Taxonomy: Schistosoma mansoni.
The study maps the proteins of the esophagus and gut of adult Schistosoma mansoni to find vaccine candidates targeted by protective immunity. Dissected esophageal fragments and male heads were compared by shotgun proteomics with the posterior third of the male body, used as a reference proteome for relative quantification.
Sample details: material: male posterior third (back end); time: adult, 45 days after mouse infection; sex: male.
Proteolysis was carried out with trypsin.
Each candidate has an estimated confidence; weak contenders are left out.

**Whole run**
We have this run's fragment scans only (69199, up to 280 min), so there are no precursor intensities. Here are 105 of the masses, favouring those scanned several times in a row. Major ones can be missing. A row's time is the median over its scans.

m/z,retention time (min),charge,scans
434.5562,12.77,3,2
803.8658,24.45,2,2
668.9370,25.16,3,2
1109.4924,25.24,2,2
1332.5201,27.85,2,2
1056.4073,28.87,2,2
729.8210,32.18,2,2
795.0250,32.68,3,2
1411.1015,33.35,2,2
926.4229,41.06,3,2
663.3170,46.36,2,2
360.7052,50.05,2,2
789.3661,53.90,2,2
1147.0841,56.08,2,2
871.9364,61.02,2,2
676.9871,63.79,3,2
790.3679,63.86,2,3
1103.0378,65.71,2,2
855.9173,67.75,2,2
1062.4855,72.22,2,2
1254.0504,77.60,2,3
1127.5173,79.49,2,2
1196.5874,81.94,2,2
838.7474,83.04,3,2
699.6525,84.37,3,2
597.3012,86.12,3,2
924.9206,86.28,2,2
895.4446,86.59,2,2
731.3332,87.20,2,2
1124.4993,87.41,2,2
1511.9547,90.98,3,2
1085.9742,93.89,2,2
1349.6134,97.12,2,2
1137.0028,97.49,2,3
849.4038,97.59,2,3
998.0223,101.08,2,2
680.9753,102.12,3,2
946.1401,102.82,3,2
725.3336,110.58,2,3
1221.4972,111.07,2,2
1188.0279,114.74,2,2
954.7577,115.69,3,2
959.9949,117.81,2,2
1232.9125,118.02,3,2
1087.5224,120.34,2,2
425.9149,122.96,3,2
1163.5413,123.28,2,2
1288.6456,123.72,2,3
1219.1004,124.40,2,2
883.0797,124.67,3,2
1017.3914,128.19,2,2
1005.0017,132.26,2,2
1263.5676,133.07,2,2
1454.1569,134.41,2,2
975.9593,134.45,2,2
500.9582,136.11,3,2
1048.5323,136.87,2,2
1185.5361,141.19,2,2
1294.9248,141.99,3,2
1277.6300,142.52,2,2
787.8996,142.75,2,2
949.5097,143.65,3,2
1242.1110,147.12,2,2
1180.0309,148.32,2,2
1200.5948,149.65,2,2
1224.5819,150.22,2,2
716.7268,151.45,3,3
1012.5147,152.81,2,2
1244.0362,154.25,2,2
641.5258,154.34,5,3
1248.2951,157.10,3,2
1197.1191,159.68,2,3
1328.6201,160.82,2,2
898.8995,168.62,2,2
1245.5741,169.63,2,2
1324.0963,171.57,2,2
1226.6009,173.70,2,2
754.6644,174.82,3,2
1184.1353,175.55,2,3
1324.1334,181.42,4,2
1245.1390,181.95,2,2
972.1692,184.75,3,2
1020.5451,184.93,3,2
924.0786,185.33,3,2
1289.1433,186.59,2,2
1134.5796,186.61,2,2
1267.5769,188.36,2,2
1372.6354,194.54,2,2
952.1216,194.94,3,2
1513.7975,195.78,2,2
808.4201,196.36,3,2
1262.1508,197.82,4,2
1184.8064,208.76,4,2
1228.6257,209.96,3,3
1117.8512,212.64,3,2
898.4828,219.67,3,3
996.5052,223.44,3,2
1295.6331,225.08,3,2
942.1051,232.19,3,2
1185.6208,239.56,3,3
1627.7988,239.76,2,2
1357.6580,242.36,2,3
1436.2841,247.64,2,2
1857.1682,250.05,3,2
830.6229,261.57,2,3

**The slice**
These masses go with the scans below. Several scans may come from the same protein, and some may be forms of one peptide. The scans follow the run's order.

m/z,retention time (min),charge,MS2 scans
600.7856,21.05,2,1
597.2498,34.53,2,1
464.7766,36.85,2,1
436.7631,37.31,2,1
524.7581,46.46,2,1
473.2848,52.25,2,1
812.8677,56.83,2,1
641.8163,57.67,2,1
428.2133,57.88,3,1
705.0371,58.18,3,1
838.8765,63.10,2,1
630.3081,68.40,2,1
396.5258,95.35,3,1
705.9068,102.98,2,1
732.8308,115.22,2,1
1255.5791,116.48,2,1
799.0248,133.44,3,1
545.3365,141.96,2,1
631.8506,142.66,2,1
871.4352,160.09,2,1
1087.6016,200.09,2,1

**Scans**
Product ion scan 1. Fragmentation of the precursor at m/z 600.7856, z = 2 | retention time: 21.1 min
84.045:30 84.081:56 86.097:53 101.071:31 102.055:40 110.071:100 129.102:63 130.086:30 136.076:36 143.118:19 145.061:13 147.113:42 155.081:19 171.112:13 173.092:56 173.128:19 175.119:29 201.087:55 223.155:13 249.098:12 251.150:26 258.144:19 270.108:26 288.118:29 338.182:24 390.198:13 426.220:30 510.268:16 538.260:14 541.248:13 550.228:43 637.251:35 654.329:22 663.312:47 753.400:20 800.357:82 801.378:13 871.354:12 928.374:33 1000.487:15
Fragment annotation:
  147.113 y1 +K
  390.198 y3 +NE
  550.228 y4 +C(cam)
  663.312 y5 +L
  1000.487 y8 +SLH
  201.087 b2 +AE
  288.118 b3 +S
  538.260 b5 +LH
  129.102 y1-18
  130.086 y1-17
  258.144 y2-18
  270.108 b3-18
  173.092 a2
  510.268 a5
  223.155 internal LH-28
  251.150 internal LH
  338.182 internal SLH
  84.045 imm E-18
  84.081 imm K-17
  86.097 imm L/I
  102.055 imm E
  110.071 imm H
Call: AESLHLC(cam)NEK (near certain, 99%)

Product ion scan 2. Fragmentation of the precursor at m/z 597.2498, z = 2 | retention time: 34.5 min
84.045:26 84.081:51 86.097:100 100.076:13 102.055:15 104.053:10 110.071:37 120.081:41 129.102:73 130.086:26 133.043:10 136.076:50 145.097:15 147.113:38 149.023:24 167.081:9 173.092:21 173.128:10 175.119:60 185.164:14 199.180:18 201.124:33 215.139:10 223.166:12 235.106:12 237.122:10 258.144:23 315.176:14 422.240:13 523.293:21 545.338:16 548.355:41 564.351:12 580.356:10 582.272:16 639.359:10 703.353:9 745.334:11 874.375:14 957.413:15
Fragment annotation:
  147.113 y1 +K
  422.240 y3 +FQ
  582.272 y4 +C(cam)
  745.334 y5 +Y
  874.375 y6 +E
  173.092 b2 +AT
  129.102 y1-18
  130.086 y1-17
  258.144 y2-17
  957.413 y7-64
  145.097 a2
  84.045 imm E-18
  84.081 imm K-17
  102.055 imm E
  104.053 imm M
  120.081 imm F
  133.043 imm C(cam)
  136.076 imm Y
Call: ATM(ox)EYC(cam)FQK (near certain, 99%)

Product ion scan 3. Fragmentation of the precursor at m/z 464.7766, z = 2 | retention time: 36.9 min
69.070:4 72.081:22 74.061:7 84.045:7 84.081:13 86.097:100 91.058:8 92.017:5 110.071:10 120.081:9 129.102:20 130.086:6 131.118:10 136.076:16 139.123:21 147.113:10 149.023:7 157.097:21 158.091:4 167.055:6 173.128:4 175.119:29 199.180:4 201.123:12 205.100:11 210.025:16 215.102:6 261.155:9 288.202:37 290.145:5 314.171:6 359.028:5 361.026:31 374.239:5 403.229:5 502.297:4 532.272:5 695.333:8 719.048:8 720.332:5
Fragment annotation:
  147.113 y1 +K
  261.155 y2 +N
  374.239 y3 +L
  129.102 y1-18
  130.086 y1-17
  314.171 internal DVV
  72.081 imm V
  84.045 imm Q-17
  84.081 imm K-17
  86.097 imm L/I
Call: IQDVVLNK (toss-up, 55%) or GGLVEVINK (long shot, 35%)
More than one sequence is compatible with the scan.

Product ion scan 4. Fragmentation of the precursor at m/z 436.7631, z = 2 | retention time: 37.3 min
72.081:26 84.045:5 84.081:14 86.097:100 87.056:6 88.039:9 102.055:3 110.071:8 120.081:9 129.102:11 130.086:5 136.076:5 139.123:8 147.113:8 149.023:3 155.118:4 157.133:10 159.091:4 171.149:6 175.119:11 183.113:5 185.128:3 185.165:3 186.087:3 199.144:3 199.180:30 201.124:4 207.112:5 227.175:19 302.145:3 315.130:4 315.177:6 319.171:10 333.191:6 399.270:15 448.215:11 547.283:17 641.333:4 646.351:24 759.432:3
Fragment annotation:
  175.119 y1 +R
  319.171 y3 +GS
  448.215 y4 +E
  547.283 y5 +V
  646.351 y6 +V
  759.432 y7 +L
  227.175 b2 +LL
  302.145 y3-17
  199.180 a2
  171.149 internal VV-28
  199.144 internal VV
  72.081 imm V
  84.045 imm E-18
  86.097 imm L/I
  102.055 imm E
Call: LLVVEGSR (near certain, 99%)

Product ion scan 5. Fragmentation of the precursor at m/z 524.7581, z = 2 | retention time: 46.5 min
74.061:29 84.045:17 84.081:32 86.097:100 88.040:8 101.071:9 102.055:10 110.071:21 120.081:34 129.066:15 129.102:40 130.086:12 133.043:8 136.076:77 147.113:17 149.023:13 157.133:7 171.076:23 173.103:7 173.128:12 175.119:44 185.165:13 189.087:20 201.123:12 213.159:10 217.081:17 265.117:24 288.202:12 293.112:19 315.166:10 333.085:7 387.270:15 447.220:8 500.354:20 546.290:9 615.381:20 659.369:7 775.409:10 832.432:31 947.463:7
Fragment annotation:
  175.119 y1 +R
  288.202 y2 +I
  387.270 y3 +V
  500.354 y4 +I
  615.381 y5 +D
  775.409 y6 +C(cam)
  832.432 y7 +G
  947.463 y8 +D
  217.081 b2 +TD
  74.061 a1
  189.087 a2
  185.165 internal IV-28
  213.159 internal IV
  333.085 internal DGC(cam)
  86.097 imm L/I
  88.040 imm D
  133.043 imm C(cam)
Call: TDGC(cam)DIVIR (near certain, 99%)

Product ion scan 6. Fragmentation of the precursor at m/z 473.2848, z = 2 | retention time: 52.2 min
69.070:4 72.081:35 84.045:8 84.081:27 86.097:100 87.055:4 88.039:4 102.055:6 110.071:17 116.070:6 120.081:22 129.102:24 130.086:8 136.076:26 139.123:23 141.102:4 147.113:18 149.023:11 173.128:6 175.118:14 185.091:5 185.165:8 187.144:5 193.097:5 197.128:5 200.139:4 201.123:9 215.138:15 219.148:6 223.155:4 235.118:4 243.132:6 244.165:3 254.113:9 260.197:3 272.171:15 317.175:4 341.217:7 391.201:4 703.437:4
Fragment annotation:
  147.113 y1 +K
  260.197 y2 +I
  703.437 y7
  243.132 b2 +IE
  129.102 y1-18
  130.086 y1-17
  201.123 y4-17^2
  215.138 a2
  84.045 imm E-18
  84.081 imm K-17
  86.097 imm L/I
  102.055 imm E
Call: IETLAASIK (very likely, 90%)

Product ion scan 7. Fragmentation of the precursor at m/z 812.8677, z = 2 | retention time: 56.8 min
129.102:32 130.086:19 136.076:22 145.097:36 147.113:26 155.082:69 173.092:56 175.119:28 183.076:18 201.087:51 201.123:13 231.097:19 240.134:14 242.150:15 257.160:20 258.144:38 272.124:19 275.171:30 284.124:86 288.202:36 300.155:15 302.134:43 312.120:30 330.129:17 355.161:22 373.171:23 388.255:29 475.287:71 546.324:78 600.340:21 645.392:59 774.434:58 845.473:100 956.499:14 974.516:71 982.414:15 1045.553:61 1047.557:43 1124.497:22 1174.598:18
Fragment annotation:
  175.119 y1 +R
  288.202 y2 +L
  1047.557 y9
Call: M(ox)EDDAPLEAHPDLR (toss-up, 60%)

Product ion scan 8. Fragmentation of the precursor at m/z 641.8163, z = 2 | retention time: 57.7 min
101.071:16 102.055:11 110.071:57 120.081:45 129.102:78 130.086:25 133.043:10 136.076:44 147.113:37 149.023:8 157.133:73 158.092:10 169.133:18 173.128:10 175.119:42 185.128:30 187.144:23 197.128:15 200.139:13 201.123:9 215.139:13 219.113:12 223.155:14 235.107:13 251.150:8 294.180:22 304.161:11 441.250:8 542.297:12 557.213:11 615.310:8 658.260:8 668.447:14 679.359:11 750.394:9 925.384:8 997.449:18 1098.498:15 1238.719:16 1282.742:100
Fragment annotation:
  147.113 y1 +K
  294.180 y2 +F
  441.250 y3 +F
  542.297 y4 +T
  679.359 y5 +H
  750.394 y6 +A
  997.449 y8 +SC(cam)
  1098.498 y9 +T
  185.128 b2 +AL
  129.102 y1-18
  130.086 y1-17
  157.133 a2
  110.071 imm H
  120.081 imm F
  133.043 imm C(cam)
Call: ALTSC(cam)AHTFFK (near certain, 99%)

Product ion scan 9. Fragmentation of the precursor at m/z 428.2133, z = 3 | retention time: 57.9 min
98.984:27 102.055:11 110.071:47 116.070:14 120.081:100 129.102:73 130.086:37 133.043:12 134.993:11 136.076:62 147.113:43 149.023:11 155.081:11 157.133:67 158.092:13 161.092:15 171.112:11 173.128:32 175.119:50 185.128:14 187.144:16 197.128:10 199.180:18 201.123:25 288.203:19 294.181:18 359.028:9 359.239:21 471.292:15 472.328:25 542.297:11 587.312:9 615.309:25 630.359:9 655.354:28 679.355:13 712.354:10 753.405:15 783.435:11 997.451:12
Same neutral mass as scan 8, in a different charge state and at about the same time. The peaks in common include scan 8's b2, y1, y2, y4, y5 and y8.
Fragment annotation:
  147.113 y1 +K
  294.181 y2 +F
  542.297 y4 +TF
  679.355 y5 +H
  997.451 y8 +SC(cam)A
  185.128 b2 +AL
  129.102 y1-18
  130.086 y1-17
  157.133 a2
  110.071 imm H
  120.081 imm F
  133.043 imm C(cam)
Call: ALTSC(cam)AHTFFK (near certain, 99%)

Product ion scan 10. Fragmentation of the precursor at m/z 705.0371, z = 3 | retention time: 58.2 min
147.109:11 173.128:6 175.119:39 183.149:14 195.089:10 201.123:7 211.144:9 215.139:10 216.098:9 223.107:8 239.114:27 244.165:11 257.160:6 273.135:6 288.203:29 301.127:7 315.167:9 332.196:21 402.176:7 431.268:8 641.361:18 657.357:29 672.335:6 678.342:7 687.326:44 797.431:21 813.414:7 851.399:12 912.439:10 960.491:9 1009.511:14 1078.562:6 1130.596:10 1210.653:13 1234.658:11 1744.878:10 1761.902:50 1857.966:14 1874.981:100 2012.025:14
Fragment annotation:
  175.119 y1 +R
  797.431 y6
  1009.511 y8 +PD
  1234.658 y10 +PK
  1761.902 y14
  1874.981 y15 +L
  239.114 b2 +TH
  257.160 y2-17
  1744.878 y14-17
  1857.966 y15-17
Call: THLNQERPKPDYFNVVR (very likely, 90%)

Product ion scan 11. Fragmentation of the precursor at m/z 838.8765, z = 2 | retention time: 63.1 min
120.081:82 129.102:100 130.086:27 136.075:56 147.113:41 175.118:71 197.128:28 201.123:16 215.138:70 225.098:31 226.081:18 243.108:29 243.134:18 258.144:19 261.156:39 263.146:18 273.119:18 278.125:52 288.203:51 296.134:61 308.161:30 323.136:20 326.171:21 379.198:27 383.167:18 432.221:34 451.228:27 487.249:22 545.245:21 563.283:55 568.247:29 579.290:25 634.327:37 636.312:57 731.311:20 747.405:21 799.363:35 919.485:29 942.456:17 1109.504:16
Fragment annotation:
  147.113 y1 +K
  261.156 y2 +N
  432.221 y4 +GN
  579.290 y5 +F
  636.312 y6 +G
  1109.504 y9 +YFY
  296.134 b3 +SAH
  383.167 b4 +S
  568.247 b6 +NA
  731.311 b7 +Y
  129.102 y1-18
  130.086 y1-17
  278.125 b3-18
  225.098 internal HS
  273.119 internal SNA
  120.081 imm F
  136.075 imm Y
Call: SAHSNAYFYGFGNNK (near certain, 99%)

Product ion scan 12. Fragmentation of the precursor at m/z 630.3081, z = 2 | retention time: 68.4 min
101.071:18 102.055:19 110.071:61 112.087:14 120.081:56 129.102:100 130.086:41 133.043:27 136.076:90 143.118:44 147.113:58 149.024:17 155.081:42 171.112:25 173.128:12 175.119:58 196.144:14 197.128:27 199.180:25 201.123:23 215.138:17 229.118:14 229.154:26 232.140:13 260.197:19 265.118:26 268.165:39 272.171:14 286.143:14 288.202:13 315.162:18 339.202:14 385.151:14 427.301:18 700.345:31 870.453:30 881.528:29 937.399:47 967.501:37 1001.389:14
Fragment annotation:
  175.119 y1 +R
  315.162 y5^2
  700.345 y6 +A
  870.453 y8 +GL
  967.501 y9 +P
  265.118 a2
  268.165 internal PGL
  339.202 internal PGLA
  102.055 imm E
  112.087 imm R-17
  136.076 imm Y
Call: YEPGLAPMPER (near certain, 99%)

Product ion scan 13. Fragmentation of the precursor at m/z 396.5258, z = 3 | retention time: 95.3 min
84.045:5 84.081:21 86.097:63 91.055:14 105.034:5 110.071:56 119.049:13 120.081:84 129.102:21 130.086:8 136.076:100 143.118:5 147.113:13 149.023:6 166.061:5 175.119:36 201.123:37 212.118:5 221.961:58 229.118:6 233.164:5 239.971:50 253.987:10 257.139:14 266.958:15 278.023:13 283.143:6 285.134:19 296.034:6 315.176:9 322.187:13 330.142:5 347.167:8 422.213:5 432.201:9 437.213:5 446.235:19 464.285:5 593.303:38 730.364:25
Fragment annotation: none made
Call: not identified

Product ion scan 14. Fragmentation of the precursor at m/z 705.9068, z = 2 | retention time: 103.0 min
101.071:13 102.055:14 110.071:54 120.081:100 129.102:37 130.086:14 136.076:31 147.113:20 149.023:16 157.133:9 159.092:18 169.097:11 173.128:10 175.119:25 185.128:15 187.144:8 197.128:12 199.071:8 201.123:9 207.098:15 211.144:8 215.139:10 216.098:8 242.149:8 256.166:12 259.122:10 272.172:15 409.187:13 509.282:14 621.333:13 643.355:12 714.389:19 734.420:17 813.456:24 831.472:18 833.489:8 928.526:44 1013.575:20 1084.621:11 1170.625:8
Fragment annotation:
  175.119 y1 +R
  272.172 y2 +P
  643.355 y6
  714.389 y7 +A
  813.456 y8 +V
  1013.575 y10 +SL
  1084.621 y11 +A
  185.128 b2 +LA
  256.166 b3 +A
  157.133 a2
  216.098 internal ASG
Call: LAAAASLVASGLNPR (near certain, 99%)
Likely interfering peptide: FGEESPYHQNPPLSVYPR (3+, m/z 706.34): y5 621.333, y6 734.420, y7 831.472, y8 928.526, y10 1170.625

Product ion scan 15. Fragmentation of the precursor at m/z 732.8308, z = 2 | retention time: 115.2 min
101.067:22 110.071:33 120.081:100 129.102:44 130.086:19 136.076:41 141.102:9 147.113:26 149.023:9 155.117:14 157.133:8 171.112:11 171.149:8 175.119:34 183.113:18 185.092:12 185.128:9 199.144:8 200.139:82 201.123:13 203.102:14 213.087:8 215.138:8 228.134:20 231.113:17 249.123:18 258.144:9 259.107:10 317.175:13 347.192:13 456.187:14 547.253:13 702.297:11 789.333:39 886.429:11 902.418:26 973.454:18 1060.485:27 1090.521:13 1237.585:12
Fragment annotation:
  175.119 y1 +R
  702.297 y5
  789.333 y6 +S
  902.418 y7 +L
  973.454 y8 +A
  1060.485 y9 +S
  259.107 b2-18
  249.123 a2
  120.081 imm F
  136.076 imm Y
Call: EFQSALSC(cam)FGYR (near certain, 99%)

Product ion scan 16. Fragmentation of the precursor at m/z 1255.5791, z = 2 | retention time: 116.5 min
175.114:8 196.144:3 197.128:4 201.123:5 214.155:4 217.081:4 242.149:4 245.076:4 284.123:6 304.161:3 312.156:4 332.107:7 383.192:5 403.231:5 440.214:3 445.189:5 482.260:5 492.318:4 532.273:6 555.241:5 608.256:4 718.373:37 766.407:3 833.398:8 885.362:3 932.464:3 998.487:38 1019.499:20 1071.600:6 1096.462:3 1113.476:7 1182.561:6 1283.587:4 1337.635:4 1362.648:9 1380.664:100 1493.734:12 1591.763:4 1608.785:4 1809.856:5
Fragment annotation:
  304.161 y2 +ER
  403.231 y3 +V
  532.273 y4 +E
  718.373 y6 +SV
  833.398 y7 +D
  932.464 y8 +V
  1019.499 y9 +S
  1182.561 y10 +Y
  1380.664 y12 +PT
  1493.734 y13 +L
  242.149 b2 +QL
  1362.648 y12-18
  312.156 b3-17
  440.214 b4-18
  555.241 b5-18
  885.362 b8-18
  1113.476 b10-17
  214.155 a2
  201.123 internal LS
  217.081 internal SE
  245.076 internal ED
  332.107 internal SED
  445.189 internal LSED
Call: QLSEDESNNLPTYSVDSVEVER (near certain, 99%)

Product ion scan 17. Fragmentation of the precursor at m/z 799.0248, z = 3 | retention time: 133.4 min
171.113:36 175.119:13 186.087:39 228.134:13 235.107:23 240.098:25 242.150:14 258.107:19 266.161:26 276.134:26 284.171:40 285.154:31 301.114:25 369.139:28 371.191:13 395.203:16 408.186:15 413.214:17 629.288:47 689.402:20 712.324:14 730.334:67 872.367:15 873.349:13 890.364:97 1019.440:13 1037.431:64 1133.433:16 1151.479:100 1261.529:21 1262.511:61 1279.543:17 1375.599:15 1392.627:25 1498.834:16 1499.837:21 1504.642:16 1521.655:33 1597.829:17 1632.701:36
Fragment annotation:
  284.171 y2 +HK
  413.214 y3 +E
  629.288 y5 +SE
  730.334 y6 +T
  890.364 y7 +C(cam)
  1037.431 y8 +F
  1151.479 y9 +N
  1279.543 y10 +Q
  1392.627 y11 +L
  1521.655 y12 +E
  171.113 b2 +GL
  285.154 b3 +N
  266.161 y2-18
  395.203 y3-18
  712.324 y6-18
  873.349 y7-17
  1261.529 y10-18
  1262.511 y10-17
  1375.599 y11-17
  1504.642 y12-17
  1632.701 y13-17
  186.087 internal NA
  228.134 internal LN
  240.098 internal QE-18
  242.150 internal LQ
  258.107 internal QE
  276.134 internal FQ
  301.114 internal NAD
  371.191 internal QEL
Call: GLNADFQQELQNFC(cam)TSEEHK (near certain, 99%)

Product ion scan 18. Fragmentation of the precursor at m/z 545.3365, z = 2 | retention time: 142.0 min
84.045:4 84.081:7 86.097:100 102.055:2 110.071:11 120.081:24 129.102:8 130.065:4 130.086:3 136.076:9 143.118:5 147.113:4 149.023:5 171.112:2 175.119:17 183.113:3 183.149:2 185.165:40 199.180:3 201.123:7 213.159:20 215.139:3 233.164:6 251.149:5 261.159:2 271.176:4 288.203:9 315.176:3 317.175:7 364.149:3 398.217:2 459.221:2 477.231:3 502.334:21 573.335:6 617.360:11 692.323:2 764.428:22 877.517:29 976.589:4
Fragment annotation:
  175.119 y1 +R
  288.203 y2 +I
  502.334 y4 +TL
  617.360 y5 +D
  764.428 y6 +F
  877.517 y7 +I
  976.589 y8 +V
  213.159 b2 +IV
  271.176 y2-17
  185.165 a2
  215.139 internal TL
  233.164 internal IF-28
  261.159 internal IF
  364.149 internal FDT
  477.231 internal IFDT
  86.097 imm L/I
  120.081 imm F
Call: IVIFDTLIR (near certain, 99%)

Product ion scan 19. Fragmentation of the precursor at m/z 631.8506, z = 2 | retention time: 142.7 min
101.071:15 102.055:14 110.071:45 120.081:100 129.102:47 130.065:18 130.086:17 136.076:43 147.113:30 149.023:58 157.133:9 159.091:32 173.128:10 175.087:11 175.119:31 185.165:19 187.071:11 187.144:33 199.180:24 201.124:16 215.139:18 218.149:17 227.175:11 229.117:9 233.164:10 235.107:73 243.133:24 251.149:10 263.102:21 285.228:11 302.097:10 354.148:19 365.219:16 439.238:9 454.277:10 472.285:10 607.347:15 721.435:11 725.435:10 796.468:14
Fragment annotation:
  147.113 y1 +K
  454.277 y4 +HLG
  725.435 y7 +ASI
  796.468 y8 +A
  354.148 b3 +C(pyrocam)PL
  129.102 y1-18
  130.086 y1-17
  110.071 imm H
Call: C(pyrocam)PLLAASIHLGK (toss-up, 40%)

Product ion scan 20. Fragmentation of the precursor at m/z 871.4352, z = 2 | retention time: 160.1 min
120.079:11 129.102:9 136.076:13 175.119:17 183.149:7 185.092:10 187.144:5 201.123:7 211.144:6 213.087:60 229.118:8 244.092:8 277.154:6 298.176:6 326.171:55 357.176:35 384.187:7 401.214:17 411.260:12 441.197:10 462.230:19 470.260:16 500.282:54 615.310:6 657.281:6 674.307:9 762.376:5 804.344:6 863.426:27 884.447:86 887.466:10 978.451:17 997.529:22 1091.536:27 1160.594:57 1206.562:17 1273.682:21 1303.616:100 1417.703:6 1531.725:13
Fragment annotation:
  175.119 y1 +R
  401.214 y3 +PE
  500.282 y4 +V
  615.310 y5 +D
  762.376 y6 +F
  863.426 y7 +T
  978.451 y8 +D
  1091.536 y9 +L
  1206.562 y10 +D
  1303.616 y11 +P
  1531.725 y13 +DL
  211.144 b2 +IP
  326.171 b3 +D
  384.187 y3-17
  183.149 a2
  298.176 a3
  185.092 internal PD-28
  213.087 internal PD
  441.197 internal DLPD
  120.079 imm F
Call: IPDLPDLDTFDVPER (near certain, 99%)
Likely interfering peptide: LDQLIYIPLPDEASR (2+, m/z 871.97): b2 229.118, b3 357.176, y4 462.230, b4 470.260, y6 674.307, y8 884.447, y9 997.529, y10 1160.594, y11 1273.682

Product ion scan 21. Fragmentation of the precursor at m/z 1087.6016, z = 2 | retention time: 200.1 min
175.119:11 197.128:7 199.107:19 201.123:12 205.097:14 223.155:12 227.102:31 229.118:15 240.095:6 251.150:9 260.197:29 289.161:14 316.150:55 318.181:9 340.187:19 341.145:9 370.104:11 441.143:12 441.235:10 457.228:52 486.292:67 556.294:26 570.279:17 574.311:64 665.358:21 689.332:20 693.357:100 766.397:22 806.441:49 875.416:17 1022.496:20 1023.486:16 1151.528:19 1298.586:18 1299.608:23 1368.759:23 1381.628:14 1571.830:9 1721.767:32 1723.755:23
Fragment annotation:
  260.197 y2 +LK
  486.292 y4 +PE
  1368.759 y12
  229.118 b2 +(ac)-VS
  457.228 b4 +LD
  556.294 b5 +V
  693.357 b6 +H
  806.441 b7 +L
  1571.830 b14-18
  201.123 a2
  665.358 a6
  316.150 internal SLD
  340.187 internal PEL
  441.235 internal PTIE
  570.279 internal PTIEE
Call: (ac)-VSLDVHLPTIEELTVPELK (very likely, 90%)
Likely interfering peptide: FGIAPENM(ox)FEFWDWVGGR (2+, m/z 1087.49): y1 175.119, b2 205.097, y3 289.161, b3 318.181, y5 574.311, y6 689.332, y7 875.416, y9 1151.528, y10 1298.586

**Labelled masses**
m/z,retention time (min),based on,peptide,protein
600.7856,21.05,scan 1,AESLHLC(cam)NEK,GDNF domain-containing protein (A0A5K4F6R0)
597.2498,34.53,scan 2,ATM(ox)EYC(cam)FQK,GDNF domain-containing protein (A0A5K4F6R0)
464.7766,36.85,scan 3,IQDVVLNK (uncertain),"Trans-golgi protein gmx33-related (G4VF21), if the peptide is right"
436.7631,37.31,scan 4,LLVVEGSR,CAAX prenyl protease (G4VC95)
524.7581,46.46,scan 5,TDGC(cam)DIVIR,"Complement component 1 Q subcomponent-binding protein, mitochondrial (A0A5K4FBN8)"
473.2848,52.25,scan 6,IETLAASIK,CAAX prenyl protease (G4VC95)
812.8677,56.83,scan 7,M(ox)EDDAPLEAHPDLR (uncertain),"Complement component 1 Q subcomponent-binding protein, mitochondrial (A0A5K4FBN8), if the peptide is right"
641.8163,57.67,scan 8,ALTSC(cam)AHTFFK,NADH dehydrogenase [ubiquinone] 1 alpha subcomplex subunit 8 (G4VIB9)
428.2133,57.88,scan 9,ALTSC(cam)AHTFFK,NADH dehydrogenase [ubiquinone] 1 alpha subcomplex subunit 8 (G4VIB9)
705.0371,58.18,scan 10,THLNQERPKPDYFNVVR,NADH dehydrogenase [ubiquinone] 1 alpha subcomplex subunit 8 (G4VIB9)
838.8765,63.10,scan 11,SAHSNAYFYGFGNNK,CAAX prenyl protease (G4VC95)
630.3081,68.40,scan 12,YEPGLAPMPER,NADH dehydrogenase [ubiquinone] 1 alpha subcomplex subunit 8 (G4VIB9)
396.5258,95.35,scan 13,unknown,-
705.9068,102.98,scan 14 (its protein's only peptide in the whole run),LAAAASLVASGLNPR,C-terminal-binding protein 2 (A0A3Q0KVC6) (rests on one peptide)
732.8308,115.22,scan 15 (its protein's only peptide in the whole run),EFQSALSC(cam)FGYR,"Programmed cell death protein, putative (A0A3Q0KH72) (rests on one peptide)"
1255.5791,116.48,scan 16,QLSEDESNNLPTYSVDSVEVER,"Complement component 1 Q subcomponent-binding protein, mitochondrial (A0A5K4FBN8)"
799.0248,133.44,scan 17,GLNADFQQELQNFC(cam)TSEEHK,"Complement component 1 Q subcomponent-binding protein, mitochondrial (A0A5K4FBN8)"
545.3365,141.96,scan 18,IVIFDTLIR,CAAX prenyl protease (G4VC95)
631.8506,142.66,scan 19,C(pyrocam)PLLAASIHLGK (only a guess),"NADH dehydrogenase [ubiquinone] 1 alpha subcomplex subunit 8 (G4VIB9), if the peptide is right"
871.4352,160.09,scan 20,IPDLPDLDTFDVPER,NADH dehydrogenase [ubiquinone] 1 alpha subcomplex subunit 8 (G4VIB9)
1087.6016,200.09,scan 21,(ac)-VSLDVHLPTIEELTVPELK,NADH dehydrogenase [ubiquinone] 1 alpha subcomplex subunit 8 (G4VIB9)

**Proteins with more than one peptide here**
- Scans 1 and 2: 2 peptides of GDNF domain-containing protein (A0A5K4F6R0). These scans cover residues 12-21 and 24-32 of its 91 residues.
- Scans 4, 6, 11 and 18: 4 peptides of CAAX prenyl protease (G4VC95). These scans cover residues 248-256, 262-269, 271-285 and 287-295 of its 473 residues.
- Scans 5, 16 and 17: 3 peptides of Complement component 1 Q subcomponent-binding protein, mitochondrial (A0A5K4FBN8). These scans cover residues 77-85, 157-178 and 205-224 of its 239 residues. Scan 7 may belong here too.
- Scans 8, 9, 10, 12, 20 and 21: 5 peptides of NADH dehydrogenase [ubiquinone] 1 alpha subcomplex subunit 8 (G4VIB9). These scans cover residues 2-20, 63-73, 116-132 and 141-166 of its 178 residues. Scan 19 may belong here too.